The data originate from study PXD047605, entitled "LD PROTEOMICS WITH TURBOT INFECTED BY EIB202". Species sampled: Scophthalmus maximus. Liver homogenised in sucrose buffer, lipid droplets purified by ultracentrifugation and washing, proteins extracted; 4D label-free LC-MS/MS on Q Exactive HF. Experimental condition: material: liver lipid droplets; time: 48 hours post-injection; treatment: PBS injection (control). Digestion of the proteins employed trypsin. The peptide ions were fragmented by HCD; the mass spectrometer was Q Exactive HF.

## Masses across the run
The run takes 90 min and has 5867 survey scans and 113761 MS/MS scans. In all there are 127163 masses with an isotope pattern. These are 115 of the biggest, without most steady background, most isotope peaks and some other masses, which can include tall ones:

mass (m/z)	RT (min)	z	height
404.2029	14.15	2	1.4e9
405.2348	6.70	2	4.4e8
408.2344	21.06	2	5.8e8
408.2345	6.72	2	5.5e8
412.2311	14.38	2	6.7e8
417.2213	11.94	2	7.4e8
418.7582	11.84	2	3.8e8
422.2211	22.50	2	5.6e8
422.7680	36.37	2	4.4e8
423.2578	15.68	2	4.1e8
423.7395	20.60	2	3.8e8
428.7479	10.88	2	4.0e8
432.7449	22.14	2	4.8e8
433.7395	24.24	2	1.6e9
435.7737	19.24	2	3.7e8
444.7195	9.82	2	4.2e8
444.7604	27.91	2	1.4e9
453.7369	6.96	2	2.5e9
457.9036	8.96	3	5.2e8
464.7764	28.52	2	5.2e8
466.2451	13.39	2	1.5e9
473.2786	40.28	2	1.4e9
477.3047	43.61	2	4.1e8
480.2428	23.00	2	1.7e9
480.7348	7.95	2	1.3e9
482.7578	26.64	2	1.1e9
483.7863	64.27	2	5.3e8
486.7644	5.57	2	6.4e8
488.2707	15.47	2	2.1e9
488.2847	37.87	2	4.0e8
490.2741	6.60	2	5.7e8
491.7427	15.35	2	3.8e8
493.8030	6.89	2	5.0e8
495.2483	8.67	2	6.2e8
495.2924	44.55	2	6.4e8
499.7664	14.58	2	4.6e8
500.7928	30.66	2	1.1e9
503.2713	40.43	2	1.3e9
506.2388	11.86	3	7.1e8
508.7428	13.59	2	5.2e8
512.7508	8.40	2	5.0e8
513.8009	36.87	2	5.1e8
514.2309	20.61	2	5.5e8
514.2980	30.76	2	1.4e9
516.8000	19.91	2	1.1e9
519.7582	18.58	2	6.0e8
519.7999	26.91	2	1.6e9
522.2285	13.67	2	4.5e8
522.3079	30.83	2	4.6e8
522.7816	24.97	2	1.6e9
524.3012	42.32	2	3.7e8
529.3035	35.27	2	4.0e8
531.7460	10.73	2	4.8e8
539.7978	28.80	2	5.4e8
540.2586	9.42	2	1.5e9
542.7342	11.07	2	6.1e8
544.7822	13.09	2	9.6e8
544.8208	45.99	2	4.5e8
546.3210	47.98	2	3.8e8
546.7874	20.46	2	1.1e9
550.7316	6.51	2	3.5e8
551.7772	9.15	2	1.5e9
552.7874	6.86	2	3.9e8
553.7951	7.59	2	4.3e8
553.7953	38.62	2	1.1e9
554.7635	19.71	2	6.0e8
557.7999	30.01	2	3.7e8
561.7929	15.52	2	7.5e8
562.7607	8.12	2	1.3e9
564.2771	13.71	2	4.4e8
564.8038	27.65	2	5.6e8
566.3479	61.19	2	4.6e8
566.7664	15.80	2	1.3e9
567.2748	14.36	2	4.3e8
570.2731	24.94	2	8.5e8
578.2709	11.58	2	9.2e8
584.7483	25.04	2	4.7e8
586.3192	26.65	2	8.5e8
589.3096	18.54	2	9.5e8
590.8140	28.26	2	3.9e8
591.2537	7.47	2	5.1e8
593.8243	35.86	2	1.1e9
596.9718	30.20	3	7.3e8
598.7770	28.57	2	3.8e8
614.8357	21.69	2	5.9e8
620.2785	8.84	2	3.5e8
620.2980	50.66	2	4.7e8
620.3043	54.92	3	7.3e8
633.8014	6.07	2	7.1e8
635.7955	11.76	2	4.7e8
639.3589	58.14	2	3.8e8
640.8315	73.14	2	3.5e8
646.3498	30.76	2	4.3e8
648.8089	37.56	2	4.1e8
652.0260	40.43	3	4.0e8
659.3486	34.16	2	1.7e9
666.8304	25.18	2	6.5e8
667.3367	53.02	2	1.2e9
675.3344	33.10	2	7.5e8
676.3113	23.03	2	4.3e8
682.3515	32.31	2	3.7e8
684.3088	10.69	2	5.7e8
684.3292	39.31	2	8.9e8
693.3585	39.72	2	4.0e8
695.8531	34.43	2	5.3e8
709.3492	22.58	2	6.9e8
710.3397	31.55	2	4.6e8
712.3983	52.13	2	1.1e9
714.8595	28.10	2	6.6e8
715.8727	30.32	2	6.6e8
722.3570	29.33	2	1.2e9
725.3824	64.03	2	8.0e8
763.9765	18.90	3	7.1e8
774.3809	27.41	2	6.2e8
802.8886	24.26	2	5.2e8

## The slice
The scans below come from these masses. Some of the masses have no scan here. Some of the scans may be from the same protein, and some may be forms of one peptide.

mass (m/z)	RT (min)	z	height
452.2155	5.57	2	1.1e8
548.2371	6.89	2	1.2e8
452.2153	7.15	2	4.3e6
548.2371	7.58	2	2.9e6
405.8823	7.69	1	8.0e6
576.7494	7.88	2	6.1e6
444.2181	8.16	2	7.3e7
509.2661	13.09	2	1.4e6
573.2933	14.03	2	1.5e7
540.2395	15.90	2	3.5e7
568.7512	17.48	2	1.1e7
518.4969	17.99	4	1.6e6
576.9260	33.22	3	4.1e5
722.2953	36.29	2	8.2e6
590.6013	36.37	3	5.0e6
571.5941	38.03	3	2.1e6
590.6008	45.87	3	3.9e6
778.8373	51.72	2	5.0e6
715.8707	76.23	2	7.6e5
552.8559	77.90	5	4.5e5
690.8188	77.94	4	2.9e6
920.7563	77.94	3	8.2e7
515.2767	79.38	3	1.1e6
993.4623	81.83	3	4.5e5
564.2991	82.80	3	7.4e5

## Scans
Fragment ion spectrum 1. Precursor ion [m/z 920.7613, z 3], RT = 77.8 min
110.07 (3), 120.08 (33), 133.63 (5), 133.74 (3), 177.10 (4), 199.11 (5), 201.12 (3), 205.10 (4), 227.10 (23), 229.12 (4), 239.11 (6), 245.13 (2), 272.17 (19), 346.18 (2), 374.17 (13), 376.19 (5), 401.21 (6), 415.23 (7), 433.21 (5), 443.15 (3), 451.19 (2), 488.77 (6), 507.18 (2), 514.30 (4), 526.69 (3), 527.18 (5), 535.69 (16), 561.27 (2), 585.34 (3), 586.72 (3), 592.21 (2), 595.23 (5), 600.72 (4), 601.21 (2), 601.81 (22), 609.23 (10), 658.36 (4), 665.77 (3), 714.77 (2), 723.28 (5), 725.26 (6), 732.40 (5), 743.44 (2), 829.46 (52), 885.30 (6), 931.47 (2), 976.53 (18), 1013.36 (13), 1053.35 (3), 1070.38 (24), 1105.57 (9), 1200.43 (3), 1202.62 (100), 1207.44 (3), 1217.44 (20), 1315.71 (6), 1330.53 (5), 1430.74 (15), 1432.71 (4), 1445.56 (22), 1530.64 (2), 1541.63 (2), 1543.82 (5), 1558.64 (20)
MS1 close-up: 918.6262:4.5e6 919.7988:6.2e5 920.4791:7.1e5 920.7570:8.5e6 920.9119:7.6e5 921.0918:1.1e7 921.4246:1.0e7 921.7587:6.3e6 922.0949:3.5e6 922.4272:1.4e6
Candidates: {"HTPDC[Carbamidomethyl]NC[Carbamidomethyl]QGFIDLPEFPFALEPR": "99%"}
Fragment annotation: y2 272.17 | y3 401.21 | y4 514.30 | y5 585.34 | y6 732.40 | y7 829.46 | y7^2+ 415.23 | y8 976.53 | y8^2+ 488.77 | y9 1105.57 | y10 1202.62 | y10^2+ 601.81 | y11 1315.71 | y11^2+ 658.36 | y12 1430.74 | y13 1543.82 | b2 239.11 | b4 451.19 | b6 725.26 | b7 885.30 | b7^2+ 443.15 | b8 1013.36 | b8^2+ 507.18 | b9 1070.38 | b9^2+ 535.69 | b10 1217.44 | b10^2+ 609.23 | b11 1330.53 | b11^2+ 665.77 | b12 1445.56 | b12^2+ 723.28 | b13 1558.64 | b9-NH3 1053.35 | b9-H2O^2+ 526.69 | b9-NH3^2+ 527.18 | b10-NH3 1200.43 | b10-NH3^2+ 600.72 | b12-NH3^2+ 714.77 | b13-NH3 1541.63 | a13 1530.64 | GF-CO internal 177.10 | TP internal 199.11 | ID-CO internal 201.12 | GF internal 205.10 | PE internal 227.10 | ID internal 229.12 | FP internal 245.13 | PEF internal 374.17 | FID internal 376.19 | GFID internal 433.21 | imm(H) 110.07 | imm(F) 120.08

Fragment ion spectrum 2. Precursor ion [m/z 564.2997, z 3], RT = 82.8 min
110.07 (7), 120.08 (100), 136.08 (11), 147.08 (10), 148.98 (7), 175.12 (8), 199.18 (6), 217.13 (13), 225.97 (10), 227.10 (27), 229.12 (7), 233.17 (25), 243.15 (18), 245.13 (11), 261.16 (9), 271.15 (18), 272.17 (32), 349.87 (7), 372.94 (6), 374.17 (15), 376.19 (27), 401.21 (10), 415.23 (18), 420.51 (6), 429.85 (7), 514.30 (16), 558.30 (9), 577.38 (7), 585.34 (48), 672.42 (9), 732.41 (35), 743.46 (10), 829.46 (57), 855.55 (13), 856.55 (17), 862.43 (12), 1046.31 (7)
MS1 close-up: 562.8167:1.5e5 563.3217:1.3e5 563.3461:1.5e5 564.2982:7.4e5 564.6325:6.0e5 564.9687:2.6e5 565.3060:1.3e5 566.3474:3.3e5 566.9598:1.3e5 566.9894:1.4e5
Against scan 1, the neutral mass is about 1069.38 Da lighter. Shared peaks include scan 1's y2, y3, y4, y5, y6, y7 and y7^2+.
Candidates: {"FIDLPEFPFALEPR": "99%"}
Fragment annotation: y1 175.12 | y2 272.17 | y3 401.21 | y4 514.30 | y5 585.34 | y6 732.41 | y7 829.46 | y7^2+ 415.23 | b2 261.16 | b3 376.19 | b7 862.43 | a2 233.17 | parent-H2O^3+ 558.30 | FP-CO internal 217.13 | PE internal 227.10 | ID internal 229.12 | FP internal 245.13 | PEF internal 374.17 | imm(F) 120.08

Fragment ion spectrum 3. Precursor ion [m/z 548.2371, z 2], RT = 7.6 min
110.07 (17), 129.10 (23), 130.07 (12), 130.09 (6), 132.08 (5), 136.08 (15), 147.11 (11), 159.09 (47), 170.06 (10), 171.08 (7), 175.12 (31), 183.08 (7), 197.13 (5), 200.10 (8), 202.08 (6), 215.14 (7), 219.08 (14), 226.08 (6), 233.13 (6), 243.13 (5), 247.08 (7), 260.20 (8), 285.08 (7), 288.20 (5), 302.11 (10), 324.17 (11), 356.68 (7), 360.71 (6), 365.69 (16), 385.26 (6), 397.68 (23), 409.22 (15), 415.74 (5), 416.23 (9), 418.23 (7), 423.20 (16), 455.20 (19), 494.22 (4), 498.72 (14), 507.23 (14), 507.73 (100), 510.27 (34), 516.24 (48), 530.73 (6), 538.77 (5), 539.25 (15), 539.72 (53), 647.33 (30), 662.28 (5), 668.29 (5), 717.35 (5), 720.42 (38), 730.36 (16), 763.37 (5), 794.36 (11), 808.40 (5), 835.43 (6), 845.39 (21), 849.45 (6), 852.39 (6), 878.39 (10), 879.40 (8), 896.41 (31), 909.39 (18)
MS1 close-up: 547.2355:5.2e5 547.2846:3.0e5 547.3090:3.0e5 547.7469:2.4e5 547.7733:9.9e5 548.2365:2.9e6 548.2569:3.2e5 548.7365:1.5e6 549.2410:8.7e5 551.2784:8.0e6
Candidates: {"WDM[Oxidation]HTYAR": "99%"}
Fragment annotation: y1 175.12 | y3 409.22 | y4 510.27 | y5 647.33 | y5^2+ 324.17 | y6 794.36 | y6^2+ 397.68 | y7 909.39 | y7^2+ 455.20 | b2 302.11 | y6-CH4SO 730.36 | y6-CH4SO^2+ 365.69 | y7-CH4SO 845.39 | y7-CH4SO^2+ 423.20 | parent-CH4SO^2+ 516.24 | parent-NH3^2+ 539.72 | imm(H) 110.07 | imm(Y) 136.08 | imm(W) 159.09

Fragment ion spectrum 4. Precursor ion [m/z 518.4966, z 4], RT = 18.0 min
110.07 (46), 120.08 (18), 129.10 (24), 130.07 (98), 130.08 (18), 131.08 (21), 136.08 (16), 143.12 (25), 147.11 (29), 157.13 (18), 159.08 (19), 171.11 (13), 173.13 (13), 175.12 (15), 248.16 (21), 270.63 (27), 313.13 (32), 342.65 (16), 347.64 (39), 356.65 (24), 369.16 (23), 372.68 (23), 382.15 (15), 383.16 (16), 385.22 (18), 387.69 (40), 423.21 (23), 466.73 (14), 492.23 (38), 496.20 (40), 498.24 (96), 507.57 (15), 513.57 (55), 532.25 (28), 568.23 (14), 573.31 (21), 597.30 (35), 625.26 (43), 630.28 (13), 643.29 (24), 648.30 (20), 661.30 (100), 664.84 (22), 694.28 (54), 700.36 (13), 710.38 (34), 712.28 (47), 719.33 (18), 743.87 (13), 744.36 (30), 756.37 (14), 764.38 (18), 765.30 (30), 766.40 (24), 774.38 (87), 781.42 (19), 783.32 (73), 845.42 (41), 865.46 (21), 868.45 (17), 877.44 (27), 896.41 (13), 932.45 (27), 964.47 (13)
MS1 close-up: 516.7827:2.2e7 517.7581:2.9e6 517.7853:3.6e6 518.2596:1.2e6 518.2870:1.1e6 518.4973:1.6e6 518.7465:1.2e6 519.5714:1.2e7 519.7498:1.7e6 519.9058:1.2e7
Candidates: {"HGM[Oxidation]WGSALEM[Dioxidation]HTKPWVR": "15%", "HGM[Oxidation]WGSALEMHTKPW[Dioxidation]VR": "10%", "something unlisted": "75%"}
Localization is not certain.
Fragment annotation (top candidate): y1 175.12 | y10^2+ 664.84 | y11^2+ 700.36 | y12^2+ 743.87 | y6-NH3^2+ 385.22 | imm(H) 110.07

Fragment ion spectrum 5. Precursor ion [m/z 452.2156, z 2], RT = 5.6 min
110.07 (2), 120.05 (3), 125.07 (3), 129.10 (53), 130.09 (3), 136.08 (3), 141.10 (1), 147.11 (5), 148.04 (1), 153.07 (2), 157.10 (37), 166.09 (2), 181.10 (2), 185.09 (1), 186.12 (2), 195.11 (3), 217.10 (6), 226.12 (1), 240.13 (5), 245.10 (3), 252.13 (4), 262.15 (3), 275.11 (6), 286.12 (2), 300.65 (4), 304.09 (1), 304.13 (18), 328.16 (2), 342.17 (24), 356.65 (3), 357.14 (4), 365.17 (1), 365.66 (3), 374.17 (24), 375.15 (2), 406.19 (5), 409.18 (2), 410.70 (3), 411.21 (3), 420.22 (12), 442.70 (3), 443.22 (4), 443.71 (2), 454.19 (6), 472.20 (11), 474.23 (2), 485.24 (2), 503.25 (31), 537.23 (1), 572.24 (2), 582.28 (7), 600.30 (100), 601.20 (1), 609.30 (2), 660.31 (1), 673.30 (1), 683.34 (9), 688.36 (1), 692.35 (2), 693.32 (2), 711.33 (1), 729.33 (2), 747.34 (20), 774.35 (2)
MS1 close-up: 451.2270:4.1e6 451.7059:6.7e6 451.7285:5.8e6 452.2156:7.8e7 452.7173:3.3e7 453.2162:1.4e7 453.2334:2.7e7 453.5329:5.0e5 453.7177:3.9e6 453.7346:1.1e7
Candidates: {"GVM[Oxidation]PPGSDK": "99%"}
Fragment annotation: y1 147.11 | y4 406.19 | y5 503.25 | y5^2+ 252.13 | y6 600.30 | y6^2+ 300.65 | y7 747.34 | y7^2+ 374.17 | b2 157.10 | b3 304.13 | y1-NH3 130.09 | y5-H2O 485.24 | y6-H2O 582.28 | y7-CH4SO 683.34 | y7-H2O 729.33 | y7-CH4SO^2+ 342.17 | y7-H2O^2+ 365.17 | y7-NH3^2+ 365.66 | b3-CH4SO 240.13 | b3-H2O 286.12 | b8-CH4SO 693.32 | a2 129.10 | parent-CH4SO^2+ 420.22 | PP internal 195.11 | M[Oxidation]P-CO internal 217.10 | M[Oxidation]P internal 245.10 | PPGSD internal 454.19

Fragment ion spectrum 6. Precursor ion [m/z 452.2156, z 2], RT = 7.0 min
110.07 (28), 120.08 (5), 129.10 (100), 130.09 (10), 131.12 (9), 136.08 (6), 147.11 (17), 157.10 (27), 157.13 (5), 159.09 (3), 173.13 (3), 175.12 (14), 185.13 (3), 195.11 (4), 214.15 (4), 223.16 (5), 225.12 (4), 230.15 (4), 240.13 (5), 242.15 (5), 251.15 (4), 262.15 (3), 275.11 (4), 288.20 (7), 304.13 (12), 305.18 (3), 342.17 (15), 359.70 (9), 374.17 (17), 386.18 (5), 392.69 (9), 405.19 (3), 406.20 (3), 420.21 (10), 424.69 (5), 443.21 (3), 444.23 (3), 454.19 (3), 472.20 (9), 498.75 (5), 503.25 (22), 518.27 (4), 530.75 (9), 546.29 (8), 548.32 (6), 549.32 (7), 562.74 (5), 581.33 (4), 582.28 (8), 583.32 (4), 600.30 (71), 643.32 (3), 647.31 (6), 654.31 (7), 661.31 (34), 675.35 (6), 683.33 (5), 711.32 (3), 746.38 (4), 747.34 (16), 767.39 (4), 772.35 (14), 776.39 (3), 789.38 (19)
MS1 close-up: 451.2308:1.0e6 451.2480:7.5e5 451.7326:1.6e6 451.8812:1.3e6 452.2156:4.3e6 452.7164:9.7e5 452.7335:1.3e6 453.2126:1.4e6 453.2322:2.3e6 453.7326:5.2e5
The same precursor as scan 5. Recurring here: scan 5's b2, b3, y1, y4, y5, y6, y7 and y7^2+.
Candidates: {"GVM[Oxidation]PPGSDK": "99%"}
Fragment annotation: y1 147.11 | y4 406.20 | y5 503.25 | y6 600.30 | y7 747.34 | y7^2+ 374.17 | b2 157.10 | b3 304.13 | y1-NH3 130.09 | y6-H2O 582.28 | y7-CH4SO 683.33 | y7-CH4SO^2+ 342.17 | b3-CH4SO 240.13 | a2 129.10 | parent-CH4SO^2+ 420.21 | parent-H2O^2+ 443.21 | PP internal 195.11 | PPGSD internal 454.19

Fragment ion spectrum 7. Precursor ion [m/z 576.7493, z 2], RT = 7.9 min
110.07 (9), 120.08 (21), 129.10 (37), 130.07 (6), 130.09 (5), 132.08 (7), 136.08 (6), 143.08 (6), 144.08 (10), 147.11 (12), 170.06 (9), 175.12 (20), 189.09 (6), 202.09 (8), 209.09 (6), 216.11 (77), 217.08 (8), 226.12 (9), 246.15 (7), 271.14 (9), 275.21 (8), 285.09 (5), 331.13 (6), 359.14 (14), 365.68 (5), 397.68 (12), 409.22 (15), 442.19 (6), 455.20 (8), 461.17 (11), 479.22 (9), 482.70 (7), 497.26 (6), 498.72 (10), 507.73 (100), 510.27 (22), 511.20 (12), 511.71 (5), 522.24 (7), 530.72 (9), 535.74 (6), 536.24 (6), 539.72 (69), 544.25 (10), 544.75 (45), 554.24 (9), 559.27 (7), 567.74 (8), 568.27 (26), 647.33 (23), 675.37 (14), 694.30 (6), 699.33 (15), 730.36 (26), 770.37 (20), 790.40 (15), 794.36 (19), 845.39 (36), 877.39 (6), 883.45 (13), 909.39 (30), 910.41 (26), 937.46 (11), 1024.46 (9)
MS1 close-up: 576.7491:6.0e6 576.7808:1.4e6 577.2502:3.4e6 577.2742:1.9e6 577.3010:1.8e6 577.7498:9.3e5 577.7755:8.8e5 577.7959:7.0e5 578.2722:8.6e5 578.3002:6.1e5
Against scan 3, this peptide measures about 57.02 Da heavier. The peaks in common include scan 3's y1, y3, y4, y5, y6, y6^2+, y7 and y7^2+. Moved by the same mass: that scan's b2 to 359.14.
Candidates: {"[Carbamidomethyl]-WDM[Oxidation]HTYAR": "90%"}
Fragment annotation: y1 175.12 | y2 246.15 | y3 409.22 | y4 510.27 | y5 647.33 | y6 794.36 | y6^2+ 397.68 | y7 909.39 | y7^2+ 455.20 | b2 359.14 | y6-CH4SO 730.36 | y6-CH4SO^2+ 365.68 | y7-CH4SO 845.39 | a1 216.11 | a2 331.13 | parent-CH4SO^2+ 544.75 | parent-H2O^2+ 567.74 | imm(H) 110.07 | imm(Y) 136.08

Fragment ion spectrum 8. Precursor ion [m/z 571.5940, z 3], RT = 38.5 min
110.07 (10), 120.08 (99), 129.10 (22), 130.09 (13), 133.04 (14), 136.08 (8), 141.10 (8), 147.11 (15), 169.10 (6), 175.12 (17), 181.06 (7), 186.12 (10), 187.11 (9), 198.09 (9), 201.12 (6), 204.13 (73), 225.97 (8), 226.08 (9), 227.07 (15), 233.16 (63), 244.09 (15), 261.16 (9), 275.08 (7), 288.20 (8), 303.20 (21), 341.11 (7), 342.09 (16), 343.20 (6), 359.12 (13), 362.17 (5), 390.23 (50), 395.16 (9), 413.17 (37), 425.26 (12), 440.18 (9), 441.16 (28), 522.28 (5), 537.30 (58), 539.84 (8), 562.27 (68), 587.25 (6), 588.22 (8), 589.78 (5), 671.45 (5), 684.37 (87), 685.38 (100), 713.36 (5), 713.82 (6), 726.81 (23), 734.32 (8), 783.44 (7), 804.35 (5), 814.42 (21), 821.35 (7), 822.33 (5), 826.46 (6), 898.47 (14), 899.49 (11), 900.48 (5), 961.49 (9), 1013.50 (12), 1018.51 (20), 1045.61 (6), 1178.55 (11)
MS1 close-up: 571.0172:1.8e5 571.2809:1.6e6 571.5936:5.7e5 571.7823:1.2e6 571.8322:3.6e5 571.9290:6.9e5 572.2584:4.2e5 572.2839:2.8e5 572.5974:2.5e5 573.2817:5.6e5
Candidates: {"FIGGC[Carbamidomethyl]C[Carbamidomethyl]GFEPYHIR": "99%"}
Fragment annotation: y1 175.12 | y2 288.20 | y3 425.26 | y5 685.38 | y5^2+ 343.20 | y6 814.42 | y7 961.49 | y8 1018.51 | y9 1178.55 | y9^2+ 589.78 | y12^2+ 726.81 | b2 261.16 | a2 233.16 | GGC[Carbamidomethyl] internal 275.08 | imm(H) 110.07 | imm(F) 120.08 | imm(C(cam)) 133.04 | imm(Y) 136.08

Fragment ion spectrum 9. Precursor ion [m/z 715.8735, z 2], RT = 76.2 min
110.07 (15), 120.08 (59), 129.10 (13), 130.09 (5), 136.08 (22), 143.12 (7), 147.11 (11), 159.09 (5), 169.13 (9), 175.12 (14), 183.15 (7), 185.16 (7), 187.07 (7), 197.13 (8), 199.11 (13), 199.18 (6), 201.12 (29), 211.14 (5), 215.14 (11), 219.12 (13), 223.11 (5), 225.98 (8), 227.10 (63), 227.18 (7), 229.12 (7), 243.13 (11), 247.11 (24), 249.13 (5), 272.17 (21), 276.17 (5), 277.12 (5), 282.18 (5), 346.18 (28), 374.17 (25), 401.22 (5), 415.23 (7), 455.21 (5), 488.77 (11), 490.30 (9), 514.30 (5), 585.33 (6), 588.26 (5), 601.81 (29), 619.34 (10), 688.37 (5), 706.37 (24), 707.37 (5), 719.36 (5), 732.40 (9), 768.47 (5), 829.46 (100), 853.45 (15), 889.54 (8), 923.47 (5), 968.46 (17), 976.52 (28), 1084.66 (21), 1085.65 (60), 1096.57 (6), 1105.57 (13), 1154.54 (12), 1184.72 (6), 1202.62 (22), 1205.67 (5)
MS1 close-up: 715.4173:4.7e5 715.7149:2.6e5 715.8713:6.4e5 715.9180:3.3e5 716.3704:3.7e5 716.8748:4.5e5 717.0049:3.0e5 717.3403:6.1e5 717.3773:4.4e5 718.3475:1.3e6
Relative to scan 2, this peptide measures about 260.14 Da lighter. Shared peaks include that scan's y1, y2, y3, y4, y5, y6, y7 and y7^2+.
Candidates: {"DLPEFPFALEPR": "99%"}
Fragment annotation: y1 175.12 | y2 272.17 | y3 401.22 | y4 514.30 | y5 585.33 | y6 732.40 | y7 829.46 | y7^2+ 415.23 | y8 976.52 | y8^2+ 488.77 | y9 1105.57 | y10 1202.62 | y10^2+ 601.81 | b2 229.12 | b4 455.21 | a2 201.12 | PEF internal 374.17 | imm(F) 120.08

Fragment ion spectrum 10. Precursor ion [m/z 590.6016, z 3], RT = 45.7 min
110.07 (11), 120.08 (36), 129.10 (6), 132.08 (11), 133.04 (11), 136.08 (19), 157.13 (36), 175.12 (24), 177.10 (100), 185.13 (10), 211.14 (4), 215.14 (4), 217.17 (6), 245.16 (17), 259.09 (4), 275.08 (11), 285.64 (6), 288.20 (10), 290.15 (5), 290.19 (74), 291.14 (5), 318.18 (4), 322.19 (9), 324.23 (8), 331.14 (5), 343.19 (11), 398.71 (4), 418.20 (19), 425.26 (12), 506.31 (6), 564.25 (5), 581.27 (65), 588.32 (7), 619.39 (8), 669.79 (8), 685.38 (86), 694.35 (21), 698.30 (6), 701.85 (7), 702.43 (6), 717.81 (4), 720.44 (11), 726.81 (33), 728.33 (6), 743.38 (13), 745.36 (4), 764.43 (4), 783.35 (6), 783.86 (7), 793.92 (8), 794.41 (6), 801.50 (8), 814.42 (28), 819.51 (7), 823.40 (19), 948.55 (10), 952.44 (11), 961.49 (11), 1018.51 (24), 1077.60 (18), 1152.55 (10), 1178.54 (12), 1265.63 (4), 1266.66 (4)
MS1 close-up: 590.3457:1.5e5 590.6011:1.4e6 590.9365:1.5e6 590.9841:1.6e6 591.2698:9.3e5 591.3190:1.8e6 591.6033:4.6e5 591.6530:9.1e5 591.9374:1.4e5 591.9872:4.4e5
Against scan 8, this peptide measures about 57.02 Da heavier. Recurring here: that scan's y3, y5, y5^2+, y6, y7, y8, y9 and y12^2+. Moved by the same mass: scan 8's b2 to 318.18.
Candidates: {"[Carbamidomethyl]-FIGGC[Carbamidomethyl]C[Carbamidomethyl]GFEPYHIR": "85%", "something unlisted": "15%"}
Fragment annotation: y1 175.12 | y2 288.20 | y3 425.26 | y4 588.32 | y5 685.38 | y5^2+ 343.19 | y6 814.42 | y7 961.49 | y8 1018.51 | y9 1178.54 | y10^2+ 669.79 | y11^2+ 698.30 | y12^2+ 726.81 | y13^2+ 783.35 | b2 318.18 | y6-H2O^2+ 398.71 | y12-H2O^2+ 717.81 | a1 177.10 | a2 290.19 | GGC[Carbamidomethyl] internal 275.08 | imm(H) 110.07 | imm(F) 120.08 | imm(C(cam)) 133.04 | imm(Y) 136.08 | y13^2+ isotope 783.86

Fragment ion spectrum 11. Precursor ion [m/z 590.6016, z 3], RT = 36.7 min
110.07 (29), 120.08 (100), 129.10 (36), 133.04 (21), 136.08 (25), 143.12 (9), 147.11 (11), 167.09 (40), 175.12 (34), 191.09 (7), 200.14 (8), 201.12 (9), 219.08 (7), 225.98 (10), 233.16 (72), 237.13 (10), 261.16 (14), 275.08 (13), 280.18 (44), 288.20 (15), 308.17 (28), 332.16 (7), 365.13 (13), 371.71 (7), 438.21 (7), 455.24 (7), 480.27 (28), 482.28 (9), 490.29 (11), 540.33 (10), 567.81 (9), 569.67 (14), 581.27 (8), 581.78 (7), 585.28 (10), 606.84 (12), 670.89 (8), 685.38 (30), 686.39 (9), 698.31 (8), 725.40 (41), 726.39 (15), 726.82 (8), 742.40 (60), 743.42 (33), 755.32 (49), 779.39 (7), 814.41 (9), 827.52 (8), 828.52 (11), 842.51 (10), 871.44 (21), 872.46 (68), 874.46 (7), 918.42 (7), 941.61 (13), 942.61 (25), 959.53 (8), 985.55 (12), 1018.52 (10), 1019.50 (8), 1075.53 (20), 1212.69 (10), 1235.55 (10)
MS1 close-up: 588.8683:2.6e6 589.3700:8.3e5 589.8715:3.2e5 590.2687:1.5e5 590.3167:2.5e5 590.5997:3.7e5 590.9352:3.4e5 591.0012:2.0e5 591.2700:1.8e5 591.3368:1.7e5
Against scan 8, the neutral mass is about 57.02 Da heavier. The peaks in common include that scan's b2, y1 and y2. Moved by the same mass, divided by the ion's charge: that scan's y3 to 482.28, y5 to 742.40, y5^2+ to 371.71, y6 to 871.44, y7 to 1018.52.
Candidates: {"FIGGC[Carbamidomethyl]C[Carbamidomethyl]GFEPYH[Carbamidomethyl]IR": "90%"}
Fragment annotation: y1 175.12 | y2 288.20 | y3 482.28 | y5 742.40 | y5^2+ 371.71 | y6 871.44 | y7 1018.52 | y8 1075.53 | y9 1235.55 | y10^2+ 698.31 | y11^2+ 726.82 | y12^2+ 755.32 | b2 261.16 | a2 233.16 | GGC[Carbamidomethyl] internal 275.08 | H[Carbamidomethyl]I-CO internal 280.18 | H[Carbamidomethyl]I internal 308.17 | C[Carbamidomethyl]GF internal 365.13 | imm(H) 110.07 | imm(F) 120.08 | imm(C(cam)) 133.04 | imm(Y) 136.08

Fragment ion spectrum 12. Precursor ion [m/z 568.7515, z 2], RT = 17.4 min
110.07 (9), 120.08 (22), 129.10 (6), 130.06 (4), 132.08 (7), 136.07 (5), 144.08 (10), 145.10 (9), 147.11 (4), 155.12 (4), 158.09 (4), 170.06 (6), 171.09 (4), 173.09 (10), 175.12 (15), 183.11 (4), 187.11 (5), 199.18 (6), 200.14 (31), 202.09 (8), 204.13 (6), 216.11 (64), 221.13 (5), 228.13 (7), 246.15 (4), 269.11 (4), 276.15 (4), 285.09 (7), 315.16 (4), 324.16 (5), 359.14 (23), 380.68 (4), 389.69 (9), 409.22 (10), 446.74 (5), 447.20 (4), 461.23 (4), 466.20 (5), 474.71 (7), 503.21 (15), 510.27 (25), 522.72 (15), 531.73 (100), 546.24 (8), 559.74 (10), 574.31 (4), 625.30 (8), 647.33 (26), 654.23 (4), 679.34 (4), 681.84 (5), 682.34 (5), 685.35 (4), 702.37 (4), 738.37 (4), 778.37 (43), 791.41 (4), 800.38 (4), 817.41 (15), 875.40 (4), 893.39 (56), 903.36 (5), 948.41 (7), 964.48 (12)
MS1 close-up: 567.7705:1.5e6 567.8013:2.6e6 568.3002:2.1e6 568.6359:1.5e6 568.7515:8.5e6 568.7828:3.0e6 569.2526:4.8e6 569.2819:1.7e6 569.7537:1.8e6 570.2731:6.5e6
Relative to scan 7, this peptide measures about 16.00 Da lighter. Recurring here: scan 7's b2, y1, y2, y3, y4 and y5. Moved by the same mass, divided by the ion's charge: that scan's y6 to 778.37, y6^2+ to 389.69, y7 to 893.39, y7^2+ to 447.20.
Candidates: {"[Carbamidomethyl]-WDMHTYAR": "85%", "something unlisted": "15%"}
Fragment annotation: y1 175.12 | y2 246.15 | y3 409.22 | y4 510.27 | y5 647.33 | y5^2+ 324.16 | y6 778.37 | y6^2+ 389.69 | y7 893.39 | y7^2+ 447.20 | b2 359.14 | y1-NH3 158.09 | y5-H2O^2+ 315.16 | y6-H2O^2+ 380.68 | a1 216.11 | parent-H2O^2+ 559.74 | MH internal 269.11 | imm(H) 110.07 | imm(Y) 136.07

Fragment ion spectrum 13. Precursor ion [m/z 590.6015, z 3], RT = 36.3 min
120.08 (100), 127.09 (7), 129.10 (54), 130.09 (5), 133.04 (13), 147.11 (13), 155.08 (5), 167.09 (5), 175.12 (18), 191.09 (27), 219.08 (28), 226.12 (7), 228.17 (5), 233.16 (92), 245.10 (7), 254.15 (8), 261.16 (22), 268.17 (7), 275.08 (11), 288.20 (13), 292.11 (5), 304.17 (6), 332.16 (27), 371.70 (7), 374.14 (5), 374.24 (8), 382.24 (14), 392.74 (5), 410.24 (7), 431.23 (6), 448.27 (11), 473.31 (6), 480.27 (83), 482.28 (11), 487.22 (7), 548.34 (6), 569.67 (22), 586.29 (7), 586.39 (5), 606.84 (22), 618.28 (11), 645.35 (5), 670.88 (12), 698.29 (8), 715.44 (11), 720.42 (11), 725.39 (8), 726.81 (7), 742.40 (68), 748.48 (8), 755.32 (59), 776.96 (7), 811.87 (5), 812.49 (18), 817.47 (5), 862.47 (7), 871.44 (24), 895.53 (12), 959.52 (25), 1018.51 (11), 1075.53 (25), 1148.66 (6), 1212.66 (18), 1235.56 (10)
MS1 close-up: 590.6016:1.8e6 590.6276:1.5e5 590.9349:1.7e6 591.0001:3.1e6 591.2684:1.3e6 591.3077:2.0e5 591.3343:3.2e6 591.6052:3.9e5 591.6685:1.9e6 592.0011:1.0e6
Same precursor as scan 11 and at about the same time. Shared peaks include that scan's y5, y5^2+, y6, y7, y8, y9, y11^2+ and y12^2+.
Candidates: {"FIGGC[Carbamidomethyl]C[Carbamidomethyl]GFEPYH[Carbamidomethyl]IR": "90%"}
Fragment annotation: y1 175.12 | y2 288.20 | y3 482.28 | y4 645.35 | y5 742.40 | y5^2+ 371.70 | y6 871.44 | y7 1018.51 | y8 1075.53 | y9 1235.56 | y11^2+ 726.81 | y12^2+ 755.32 | y13^2+ 811.87 | b2 261.16 | a2 233.16 | GGC[Carbamidomethyl] internal 275.08 | imm(F) 120.08 | imm(C(cam)) 133.04

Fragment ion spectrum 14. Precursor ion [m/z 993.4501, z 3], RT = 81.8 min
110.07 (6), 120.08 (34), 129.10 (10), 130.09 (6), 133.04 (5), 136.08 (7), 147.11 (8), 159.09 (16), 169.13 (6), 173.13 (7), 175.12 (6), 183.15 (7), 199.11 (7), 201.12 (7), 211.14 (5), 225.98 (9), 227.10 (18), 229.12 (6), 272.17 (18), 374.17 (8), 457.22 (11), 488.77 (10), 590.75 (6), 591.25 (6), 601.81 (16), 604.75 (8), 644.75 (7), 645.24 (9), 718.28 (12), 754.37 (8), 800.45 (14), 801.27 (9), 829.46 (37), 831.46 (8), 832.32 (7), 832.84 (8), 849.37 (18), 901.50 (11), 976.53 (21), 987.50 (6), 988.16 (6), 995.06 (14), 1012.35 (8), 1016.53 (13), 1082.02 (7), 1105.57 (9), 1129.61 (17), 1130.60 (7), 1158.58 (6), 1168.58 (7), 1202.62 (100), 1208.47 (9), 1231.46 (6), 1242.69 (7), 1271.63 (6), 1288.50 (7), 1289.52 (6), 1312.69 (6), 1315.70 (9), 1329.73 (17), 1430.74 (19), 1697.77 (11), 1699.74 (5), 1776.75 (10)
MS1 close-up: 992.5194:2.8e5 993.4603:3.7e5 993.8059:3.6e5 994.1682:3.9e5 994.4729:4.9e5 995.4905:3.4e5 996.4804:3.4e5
Against scan 1, this peptide measures about 218.07 Da heavier. Recurring here: scan 1's y7, y8, y8^2+, y9, y10, y10^2+, y11 and y12. Moved by the same mass, divided by the ion's charge: scan 1's b10^2+ to 718.28 (b12^2+ here), b13 to 1776.75 (b15 here).
Candidates: {"AFHTPDC[Carbamidomethyl]NC[Carbamidomethyl]QGFIDLPEFPFALEPR": "90%"}
Fragment annotation: y1 175.12 | y2 272.17 | y7 829.46 | y8 976.53 | y8^2+ 488.77 | y9 1105.57 | y10 1202.62 | y10^2+ 601.81 | y11 1315.70 | y12 1430.74 | b4 457.22 | b10 1231.46 | b11 1288.50 | b11^2+ 644.75 | b12^2+ 718.28 | b15 1776.75 | LP-CO internal 183.15 | TP internal 199.11 | ID-CO internal 201.12 | LP internal 211.14 | PE internal 227.10 | ID internal 229.12 | PEF internal 374.17 | imm(H) 110.07 | imm(F) 120.08 | imm(C(cam)) 133.04 | b11^2+ isotope 645.24

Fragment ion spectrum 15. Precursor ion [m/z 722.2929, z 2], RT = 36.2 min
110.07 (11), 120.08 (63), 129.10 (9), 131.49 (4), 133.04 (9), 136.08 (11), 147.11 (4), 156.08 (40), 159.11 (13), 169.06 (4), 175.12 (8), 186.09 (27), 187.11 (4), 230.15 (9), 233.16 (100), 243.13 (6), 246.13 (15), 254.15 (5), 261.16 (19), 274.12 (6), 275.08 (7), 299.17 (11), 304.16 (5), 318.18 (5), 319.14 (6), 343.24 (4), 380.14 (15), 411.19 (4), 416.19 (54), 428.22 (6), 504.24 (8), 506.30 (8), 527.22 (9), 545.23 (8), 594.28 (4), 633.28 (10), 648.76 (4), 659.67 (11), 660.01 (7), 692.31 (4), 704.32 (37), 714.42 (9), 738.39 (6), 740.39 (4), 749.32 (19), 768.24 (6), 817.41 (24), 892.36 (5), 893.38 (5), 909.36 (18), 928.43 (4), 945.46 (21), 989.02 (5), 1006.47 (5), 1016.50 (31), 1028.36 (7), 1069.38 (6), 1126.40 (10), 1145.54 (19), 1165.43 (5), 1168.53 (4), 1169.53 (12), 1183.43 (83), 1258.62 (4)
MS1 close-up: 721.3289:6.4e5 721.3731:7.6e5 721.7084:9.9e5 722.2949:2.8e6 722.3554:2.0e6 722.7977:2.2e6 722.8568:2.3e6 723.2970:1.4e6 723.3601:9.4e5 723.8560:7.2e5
Against scan 8, the neutral mass is about 269.19 Da lighter. The peaks in common include that scan's b2. Moved by the same mass: that scan's y3 to 156.08 (y1 here), y5 to 416.19 (y3 here), y6 to 545.23 (y4 here), y7 to 692.31 (y5 here), y8 to 749.32 (y6 here).
Candidates: {"FIGGC[Carbamidomethyl]C[Carbamidomethyl]GFEPYH": "99%"}
Fragment annotation: y1 156.08 | y2 319.14 | y3 416.19 | y4 545.23 | y5 692.31 | y6 749.32 | y7 909.36 | y8 1069.38 | y9 1126.40 | y10 1183.43 | y11^2+ 648.76 | b2 261.16 | b3 318.18 | y4-H2O 527.22 | y10-H2O 1165.43 | a2 233.16 | GGC[Carbamidomethyl] internal 275.08 | imm(H) 110.07 | imm(F) 120.08 | imm(C(cam)) 133.04 | imm(Y) 136.08

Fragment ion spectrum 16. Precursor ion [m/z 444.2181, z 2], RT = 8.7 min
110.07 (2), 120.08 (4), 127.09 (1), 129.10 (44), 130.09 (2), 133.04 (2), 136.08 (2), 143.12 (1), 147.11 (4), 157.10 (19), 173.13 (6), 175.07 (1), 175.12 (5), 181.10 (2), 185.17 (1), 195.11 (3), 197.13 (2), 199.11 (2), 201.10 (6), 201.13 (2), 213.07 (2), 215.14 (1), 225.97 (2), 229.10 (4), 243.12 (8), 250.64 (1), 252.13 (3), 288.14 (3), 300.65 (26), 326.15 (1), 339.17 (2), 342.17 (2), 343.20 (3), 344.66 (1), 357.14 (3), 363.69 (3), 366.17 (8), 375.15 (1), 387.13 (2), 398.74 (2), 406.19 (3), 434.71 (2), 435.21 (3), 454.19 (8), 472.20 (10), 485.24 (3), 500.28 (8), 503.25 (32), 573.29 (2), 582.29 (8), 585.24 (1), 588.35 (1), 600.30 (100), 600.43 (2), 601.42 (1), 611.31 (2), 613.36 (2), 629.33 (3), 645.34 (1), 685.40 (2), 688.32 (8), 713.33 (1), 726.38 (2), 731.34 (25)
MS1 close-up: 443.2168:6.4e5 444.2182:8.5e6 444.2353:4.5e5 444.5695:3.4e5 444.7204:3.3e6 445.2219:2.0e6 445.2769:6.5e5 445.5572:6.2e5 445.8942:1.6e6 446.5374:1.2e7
Relative to scan 5, this peptide measures about 16.00 Da lighter. Recurring here: that scan's b2, y1, y4, y5, y5^2+, y6 and y6^2+. Moved by the same mass, divided by the ion's charge: that scan's b3 to 288.14, y7 to 731.34, y7^2+ to 366.17.
Candidates: {"GVMPPGSDK": "99%"}
Fragment annotation: y1 147.11 | y4 406.19 | y5 503.25 | y5^2+ 252.13 | y6 600.30 | y6^2+ 300.65 | y7 731.34 | y7^2+ 366.17 | b2 157.10 | b3 288.14 | y1-NH3 130.09 | y5-H2O 485.24 | y6-H2O 582.29 | y7-H2O 713.33 | a2 129.10 | PP internal 195.11 | MP-CO internal 201.10 | MP internal 229.10 | MPP internal 326.15 | PPGS internal 339.17 | PGSD internal 357.14 | PPGSD internal 454.19

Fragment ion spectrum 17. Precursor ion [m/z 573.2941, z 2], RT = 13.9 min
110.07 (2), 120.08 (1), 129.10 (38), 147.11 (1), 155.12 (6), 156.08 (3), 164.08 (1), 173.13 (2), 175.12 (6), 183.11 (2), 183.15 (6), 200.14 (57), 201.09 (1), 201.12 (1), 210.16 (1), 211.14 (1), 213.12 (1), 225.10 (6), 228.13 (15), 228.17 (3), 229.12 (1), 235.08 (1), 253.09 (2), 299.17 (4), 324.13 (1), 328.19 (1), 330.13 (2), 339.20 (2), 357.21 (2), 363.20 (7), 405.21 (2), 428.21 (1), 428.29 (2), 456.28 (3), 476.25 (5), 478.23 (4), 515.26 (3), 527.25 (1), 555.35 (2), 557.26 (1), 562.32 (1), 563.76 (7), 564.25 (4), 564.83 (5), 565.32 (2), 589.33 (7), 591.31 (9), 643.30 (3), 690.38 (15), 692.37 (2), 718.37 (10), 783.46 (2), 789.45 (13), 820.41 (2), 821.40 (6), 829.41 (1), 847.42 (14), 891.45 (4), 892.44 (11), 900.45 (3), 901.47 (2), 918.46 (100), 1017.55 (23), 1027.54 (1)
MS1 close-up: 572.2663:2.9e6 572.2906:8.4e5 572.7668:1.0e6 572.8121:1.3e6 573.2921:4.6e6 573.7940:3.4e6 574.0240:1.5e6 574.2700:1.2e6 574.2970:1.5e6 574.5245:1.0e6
Candidates: {"[Carbamidomethyl]-AVAEELATER": "70%", "something unlisted": "30%"}
Fragment annotation: y1 175.12 | y3 405.21 | y4 476.25 | y5 589.33 | y6 718.37 | y7 847.42 | b2 228.13 | b3 299.17 | b4 428.21 | b5 557.26 | y7-H2O 829.41 | y8-H2O 900.45 | a2 200.14 | AE internal 201.09 | AEE internal 330.13

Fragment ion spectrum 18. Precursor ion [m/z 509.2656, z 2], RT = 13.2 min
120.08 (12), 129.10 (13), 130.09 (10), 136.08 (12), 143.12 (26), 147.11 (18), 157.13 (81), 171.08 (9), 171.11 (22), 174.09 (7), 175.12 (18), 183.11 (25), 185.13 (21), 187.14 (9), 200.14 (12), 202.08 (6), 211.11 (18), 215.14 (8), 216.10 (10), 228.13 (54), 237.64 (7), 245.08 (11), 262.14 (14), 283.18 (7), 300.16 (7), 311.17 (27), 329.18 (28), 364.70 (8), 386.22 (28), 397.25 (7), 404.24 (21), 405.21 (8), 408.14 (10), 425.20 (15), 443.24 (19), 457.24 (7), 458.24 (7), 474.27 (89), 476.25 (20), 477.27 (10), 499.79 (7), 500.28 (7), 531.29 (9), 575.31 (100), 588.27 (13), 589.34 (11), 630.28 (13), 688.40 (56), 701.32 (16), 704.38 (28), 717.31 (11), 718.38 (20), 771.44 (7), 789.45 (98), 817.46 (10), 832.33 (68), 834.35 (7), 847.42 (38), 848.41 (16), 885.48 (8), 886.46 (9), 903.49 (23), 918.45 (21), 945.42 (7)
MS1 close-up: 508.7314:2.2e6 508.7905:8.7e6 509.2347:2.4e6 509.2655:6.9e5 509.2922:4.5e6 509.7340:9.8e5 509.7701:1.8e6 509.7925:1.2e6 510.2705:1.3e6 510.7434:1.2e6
Candidates: {"VAEELATER": "90%"}
Fragment annotation: y1 175.12 | y3 405.21 | y4 476.25 | y6 718.38 | y7 847.42 | y8 918.45 | b2 171.11 | b3 300.16 | y4-H2O 458.24 | a2 143.12

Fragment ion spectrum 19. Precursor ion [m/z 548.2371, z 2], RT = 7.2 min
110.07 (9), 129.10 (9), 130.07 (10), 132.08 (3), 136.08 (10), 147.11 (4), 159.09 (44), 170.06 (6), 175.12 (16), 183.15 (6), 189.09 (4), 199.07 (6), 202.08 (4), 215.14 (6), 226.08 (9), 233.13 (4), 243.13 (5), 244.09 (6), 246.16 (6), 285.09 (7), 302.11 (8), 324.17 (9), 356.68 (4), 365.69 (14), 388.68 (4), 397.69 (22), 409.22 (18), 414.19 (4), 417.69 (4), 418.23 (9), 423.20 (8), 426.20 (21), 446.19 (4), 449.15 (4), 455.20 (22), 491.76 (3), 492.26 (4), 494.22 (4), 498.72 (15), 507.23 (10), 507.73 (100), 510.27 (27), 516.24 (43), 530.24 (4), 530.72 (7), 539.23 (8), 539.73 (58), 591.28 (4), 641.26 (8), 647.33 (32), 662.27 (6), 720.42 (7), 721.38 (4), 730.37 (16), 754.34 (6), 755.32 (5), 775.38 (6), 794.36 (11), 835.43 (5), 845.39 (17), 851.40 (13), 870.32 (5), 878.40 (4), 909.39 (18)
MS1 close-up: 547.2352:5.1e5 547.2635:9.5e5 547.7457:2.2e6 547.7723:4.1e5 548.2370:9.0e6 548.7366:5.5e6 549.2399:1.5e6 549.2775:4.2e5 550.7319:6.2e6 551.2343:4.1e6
The same precursor as scan 3 and at about the same time. The peaks in common include that scan's y3, y4, y5, y5^2+, y6, y6^2+, y7 and y7^2+.
Candidates: {"WDM[Oxidation]HTYAR": "99%"}
Fragment annotation: y1 175.12 | y2 246.16 | y3 409.22 | y4 510.27 | y5 647.33 | y5^2+ 324.17 | y6 794.36 | y6^2+ 397.69 | y7 909.39 | y7^2+ 455.20 | b2 302.11 | b3 449.15 | y4-H2O 492.26 | y6-CH4SO 730.37 | y6-CH4SO^2+ 365.69 | y6-H2O^2+ 388.68 | y7-CH4SO 845.39 | y7-CH4SO^2+ 423.20 | y7-H2O^2+ 446.19 | parent-CH4SO^2+ 516.24 | parent-H2O^2+ 539.23 | parent-NH3^2+ 539.73 | imm(H) 110.07 | imm(Y) 136.08 | imm(W) 159.09

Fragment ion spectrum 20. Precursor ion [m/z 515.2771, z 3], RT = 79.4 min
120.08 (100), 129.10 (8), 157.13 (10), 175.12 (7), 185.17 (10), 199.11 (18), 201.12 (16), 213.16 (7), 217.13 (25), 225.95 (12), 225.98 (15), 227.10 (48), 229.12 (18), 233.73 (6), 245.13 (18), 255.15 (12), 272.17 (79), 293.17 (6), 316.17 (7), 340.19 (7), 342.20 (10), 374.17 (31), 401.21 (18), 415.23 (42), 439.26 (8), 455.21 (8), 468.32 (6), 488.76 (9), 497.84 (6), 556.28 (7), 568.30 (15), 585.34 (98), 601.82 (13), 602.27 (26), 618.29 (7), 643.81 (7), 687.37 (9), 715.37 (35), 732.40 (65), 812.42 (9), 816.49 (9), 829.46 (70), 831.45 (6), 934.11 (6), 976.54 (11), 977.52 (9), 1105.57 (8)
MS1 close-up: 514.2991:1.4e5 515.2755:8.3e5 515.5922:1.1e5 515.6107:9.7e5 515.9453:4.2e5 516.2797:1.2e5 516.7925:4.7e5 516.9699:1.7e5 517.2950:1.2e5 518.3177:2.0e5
Against scan 9, this peptide measures about 113.08 Da heavier. Recurring here: scan 9's y5, y6, y7, y7^2+, y8, y8^2+, y9 and y10^2+. Shifted by that mass: that scan's b2 to 342.20 (b3 here), b4 to 568.30 (b5 here).
Candidates: {"IDLPEFPFALEPR": "99%"}
Fragment annotation: y1 175.12 | y2 272.17 | y3 401.21 | y5 585.34 | y5^2+ 293.17 | y6 732.40 | y7 829.46 | y7^2+ 415.23 | y8 976.54 | y8^2+ 488.76 | y9 1105.57 | y10^2+ 601.82 | b2 229.12 | b3 342.20 | b4 439.26 | b5 568.30 | b6 715.37 | b7 812.42 | y2-NH3 255.15 | a2 201.12 | a6 687.37 | PE-CO internal 199.11 | FP-CO internal 217.13 | PE internal 227.10 | FP internal 245.13 | LPE internal 340.19 | PEF internal 374.17 | PEFPF internal 618.29 | imm(F) 120.08

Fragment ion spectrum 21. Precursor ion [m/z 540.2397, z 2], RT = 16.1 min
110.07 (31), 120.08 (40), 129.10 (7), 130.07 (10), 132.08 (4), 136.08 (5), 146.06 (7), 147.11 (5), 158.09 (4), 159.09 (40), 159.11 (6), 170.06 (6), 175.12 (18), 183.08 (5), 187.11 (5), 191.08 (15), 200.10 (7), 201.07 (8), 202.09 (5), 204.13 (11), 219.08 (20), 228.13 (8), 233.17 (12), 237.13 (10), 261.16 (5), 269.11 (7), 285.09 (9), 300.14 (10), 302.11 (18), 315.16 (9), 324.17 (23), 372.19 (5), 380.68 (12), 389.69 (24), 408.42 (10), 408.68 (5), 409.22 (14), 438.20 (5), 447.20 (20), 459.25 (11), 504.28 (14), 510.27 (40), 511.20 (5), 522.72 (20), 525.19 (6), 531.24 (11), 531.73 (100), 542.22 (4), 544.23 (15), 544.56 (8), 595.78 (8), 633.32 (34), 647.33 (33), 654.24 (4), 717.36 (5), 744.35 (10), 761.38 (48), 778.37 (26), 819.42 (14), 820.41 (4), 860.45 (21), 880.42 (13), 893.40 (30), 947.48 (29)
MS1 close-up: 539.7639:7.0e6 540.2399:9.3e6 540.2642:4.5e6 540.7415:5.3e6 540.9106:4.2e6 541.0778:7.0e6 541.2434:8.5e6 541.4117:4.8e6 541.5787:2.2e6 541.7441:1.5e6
Against scan 12, the neutral mass is about 57.02 Da lighter. Recurring here: that scan's y3, y4, y5, y5^2+, y6, y6^2+, y7 and y7^2+. Shifted by that mass: that scan's b2 to 302.11.
Candidates: {"WDMHTYAR": "99%"}
Fragment annotation: y1 175.12 | y3 409.22 | y4 510.27 | y5 647.33 | y5^2+ 324.17 | y6 778.37 | y6^2+ 389.69 | y7 893.40 | y7^2+ 447.20 | b2 302.11 | y1-NH3 158.09 | y5-H2O^2+ 315.16 | y6-H2O^2+ 380.68 | y7-H2O^2+ 438.20 | parent-H2O^2+ 531.24 | parent-NH3^2+ 531.73 | MH internal 269.11 | imm(H) 110.07 | imm(Y) 136.08 | imm(W) 159.09

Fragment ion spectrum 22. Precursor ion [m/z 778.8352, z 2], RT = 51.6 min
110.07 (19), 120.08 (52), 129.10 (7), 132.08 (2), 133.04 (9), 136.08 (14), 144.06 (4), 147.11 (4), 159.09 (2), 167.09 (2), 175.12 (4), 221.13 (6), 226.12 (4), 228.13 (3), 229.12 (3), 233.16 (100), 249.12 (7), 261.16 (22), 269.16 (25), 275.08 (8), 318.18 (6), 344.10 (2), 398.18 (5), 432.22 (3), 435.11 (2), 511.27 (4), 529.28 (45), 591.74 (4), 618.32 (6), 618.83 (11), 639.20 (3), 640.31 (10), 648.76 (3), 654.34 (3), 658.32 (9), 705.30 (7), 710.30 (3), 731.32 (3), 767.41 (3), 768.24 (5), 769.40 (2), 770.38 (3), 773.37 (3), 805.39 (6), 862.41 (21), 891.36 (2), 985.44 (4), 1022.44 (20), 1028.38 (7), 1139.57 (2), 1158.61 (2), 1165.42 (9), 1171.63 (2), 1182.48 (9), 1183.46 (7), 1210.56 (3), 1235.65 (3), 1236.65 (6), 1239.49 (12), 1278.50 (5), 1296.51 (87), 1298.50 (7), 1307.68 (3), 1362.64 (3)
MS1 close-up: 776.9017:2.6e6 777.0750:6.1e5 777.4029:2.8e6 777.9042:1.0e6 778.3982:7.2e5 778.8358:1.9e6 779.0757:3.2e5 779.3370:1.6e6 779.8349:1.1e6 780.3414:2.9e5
Relative to scan 15, the neutral mass is about 113.08 Da heavier. The peaks in common include scan 15's b2 and b3. Shifted by that mass: that scan's y1 to 269.16 (y2 here), y2 to 432.22 (y3 here), y3 to 529.28 (y4 here), y4 to 658.32 (y5 here), y5 to 805.39 (y6 here).
Candidates: {"FIGGC[Carbamidomethyl]C[Carbamidomethyl]GFEPYHI": "99%"}
Fragment annotation: y2 269.16 | y3 432.22 | y4 529.28 | y5 658.32 | y6 805.39 | y7 862.41 | y8 1022.44 | y9 1182.48 | y9^2+ 591.74 | y10 1239.49 | y11 1296.51 | y11^2+ 648.76 | y12^2+ 705.30 | b2 261.16 | b3 318.18 | y4-H2O 511.27 | y5-H2O 640.31 | y11-H2O 1278.50 | a2 233.16 | IGG internal 228.13 | GGC[Carbamidomethyl] internal 275.08 | PYH internal 398.18 | GGC[Carbamidomethyl]C[Carbamidomethyl] internal 435.11 | imm(H) 110.07 | imm(F) 120.08 | imm(C(cam)) 133.04 | imm(Y) 136.08

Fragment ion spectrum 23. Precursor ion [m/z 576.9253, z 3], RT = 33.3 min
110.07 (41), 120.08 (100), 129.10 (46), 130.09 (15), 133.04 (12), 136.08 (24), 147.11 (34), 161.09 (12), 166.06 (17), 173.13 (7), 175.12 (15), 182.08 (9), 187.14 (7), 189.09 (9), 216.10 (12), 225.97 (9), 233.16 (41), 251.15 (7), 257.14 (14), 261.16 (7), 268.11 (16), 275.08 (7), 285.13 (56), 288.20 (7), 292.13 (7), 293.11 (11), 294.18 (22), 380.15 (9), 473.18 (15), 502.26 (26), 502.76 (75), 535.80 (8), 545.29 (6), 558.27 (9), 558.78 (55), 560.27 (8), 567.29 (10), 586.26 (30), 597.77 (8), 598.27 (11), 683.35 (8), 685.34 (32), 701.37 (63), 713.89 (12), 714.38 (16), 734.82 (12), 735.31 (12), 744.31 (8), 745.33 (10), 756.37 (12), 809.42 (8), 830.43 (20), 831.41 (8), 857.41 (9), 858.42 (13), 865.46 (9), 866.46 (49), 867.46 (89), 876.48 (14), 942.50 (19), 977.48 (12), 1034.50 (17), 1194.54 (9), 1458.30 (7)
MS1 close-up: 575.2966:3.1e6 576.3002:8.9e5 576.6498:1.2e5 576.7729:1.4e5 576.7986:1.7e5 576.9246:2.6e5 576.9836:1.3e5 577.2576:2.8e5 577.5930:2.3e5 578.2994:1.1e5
Compared with scan 8, this peptide measures about 15.99 Da heavier. The peaks in common include that scan's b2, y1 and y2. Shifted by that mass: that scan's y5 to 701.37, y6 to 830.43, y7 to 977.48, y8 to 1034.50, y9 to 1194.54.
Candidates: {"FIGGC[Carbamidomethyl]C[Carbamidomethyl]GFEP[Oxidation]YHIR": "65%", "FIGGC[Carbamidomethyl]C[Carbamidomethyl]GFEPYH[Oxidation]IR": "10%", "something unlisted": "25%"}
Localization is not certain.
Fragment annotation (top candidate): y1 175.12 | y2 288.20 | y5 701.37 | y6 830.43 | y7 977.48 | y8 1034.50 | y9 1194.54 | y9^2+ 597.77 | y12^2+ 734.82 | b2 261.16 | a2 233.16 | GGC[Carbamidomethyl] internal 275.08 | imm(H) 110.07 | imm(F) 120.08 | imm(C(cam)) 133.04 | imm(Y) 136.08 | y9^2+ isotope 598.27

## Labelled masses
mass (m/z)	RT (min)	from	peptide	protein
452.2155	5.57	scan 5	GVM[Oxidation]PPGSDK	Hcy-binding domain-containing protein (A0A6A4SN23)
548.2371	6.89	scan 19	WDM[Oxidation]HTYAR	Hcy-binding domain-containing protein (A0A6A4SN23)
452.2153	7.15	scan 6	GVM[Oxidation]PPGSDK	Hcy-binding domain-containing protein (A0A6A4SN23)
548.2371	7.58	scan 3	WDM[Oxidation]HTYAR	Hcy-binding domain-containing protein (A0A6A4SN23)
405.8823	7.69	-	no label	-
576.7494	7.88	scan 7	[Carbamidomethyl]-WDM[Oxidation]HTYAR	Hcy-binding domain-containing protein (A0A6A4SN23)
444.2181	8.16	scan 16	GVMPPGSDK	Hcy-binding domain-containing protein (A0A6A4SN23)
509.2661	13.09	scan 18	VAEELATER	Hcy-binding domain-containing protein (A0A6A4SN23)
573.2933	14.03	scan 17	[Carbamidomethyl]-AVAEELATER (uncertain)	Hcy-binding domain-containing protein (A0A6A4SN23), if the peptide is right
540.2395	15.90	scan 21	WDMHTYAR	Hcy-binding domain-containing protein (A0A6A4SN23)
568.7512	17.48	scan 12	[Carbamidomethyl]-WDMHTYAR	Hcy-binding domain-containing protein (A0A6A4SN23)
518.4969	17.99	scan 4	HGM[Oxidation]WGSALEM[Dioxidation]HTKPWVR (only a guess)	Hcy-binding domain-containing protein (A0A6A4SN23), if the peptide is right
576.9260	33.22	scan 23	FIGGC[Carbamidomethyl]C[Carbamidomethyl]GFEP[Oxidation]YHIR (uncertain)	Hcy-binding domain-containing protein (A0A6A4SN23), if the peptide is right
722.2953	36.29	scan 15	FIGGC[Carbamidomethyl]C[Carbamidomethyl]GFEPYH	Hcy-binding domain-containing protein (A0A6A4SN23)
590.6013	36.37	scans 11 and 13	FIGGC[Carbamidomethyl]C[Carbamidomethyl]GFEPYH[Carbamidomethyl]IR	Hcy-binding domain-containing protein (A0A6A4SN23)
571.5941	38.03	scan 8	FIGGC[Carbamidomethyl]C[Carbamidomethyl]GFEPYHIR	Hcy-binding domain-containing protein (A0A6A4SN23)
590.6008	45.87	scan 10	[Carbamidomethyl]-FIGGC[Carbamidomethyl]C[Carbamidomethyl]GFEPYHIR	Hcy-binding domain-containing protein (A0A6A4SN23)
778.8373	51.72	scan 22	FIGGC[Carbamidomethyl]C[Carbamidomethyl]GFEPYHI	Hcy-binding domain-containing protein (A0A6A4SN23)
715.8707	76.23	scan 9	DLPEFPFALEPR	Hcy-binding domain-containing protein (A0A6A4SN23)
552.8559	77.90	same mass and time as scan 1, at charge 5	HTPDC[Carbamidomethyl]NC[Carbamidomethyl]QGFIDLPEFPFALEPR	Hcy-binding domain-containing protein (A0A6A4SN23)
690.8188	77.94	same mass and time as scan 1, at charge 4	HTPDC[Carbamidomethyl]NC[Carbamidomethyl]QGFIDLPEFPFALEPR	Hcy-binding domain-containing protein (A0A6A4SN23)
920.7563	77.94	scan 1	HTPDC[Carbamidomethyl]NC[Carbamidomethyl]QGFIDLPEFPFALEPR	Hcy-binding domain-containing protein (A0A6A4SN23)
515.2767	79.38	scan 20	IDLPEFPFALEPR	Hcy-binding domain-containing protein (A0A6A4SN23)
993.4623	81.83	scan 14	AFHTPDC[Carbamidomethyl]NC[Carbamidomethyl]QGFIDLPEFPFALEPR	Hcy-binding domain-containing protein (A0A6A4SN23)
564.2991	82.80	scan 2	FIDLPEFPFALEPR	Hcy-binding domain-containing protein (A0A6A4SN23)

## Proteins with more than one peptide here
- Scans 1, 2, 3, 5, 6, 7, 8, 9, 10, 11, 12, 13, 14, 15, 16, 18, 19, 20, 21 and 22: 11 peptides of Hcy-binding domain-containing protein (F2P81_014125, A0A6A4SN23). These scans cover residues 284-308, 313-320, 329-342 and 344-361 of its 442 residues. Scans 4, 17 and 23 may belong here too.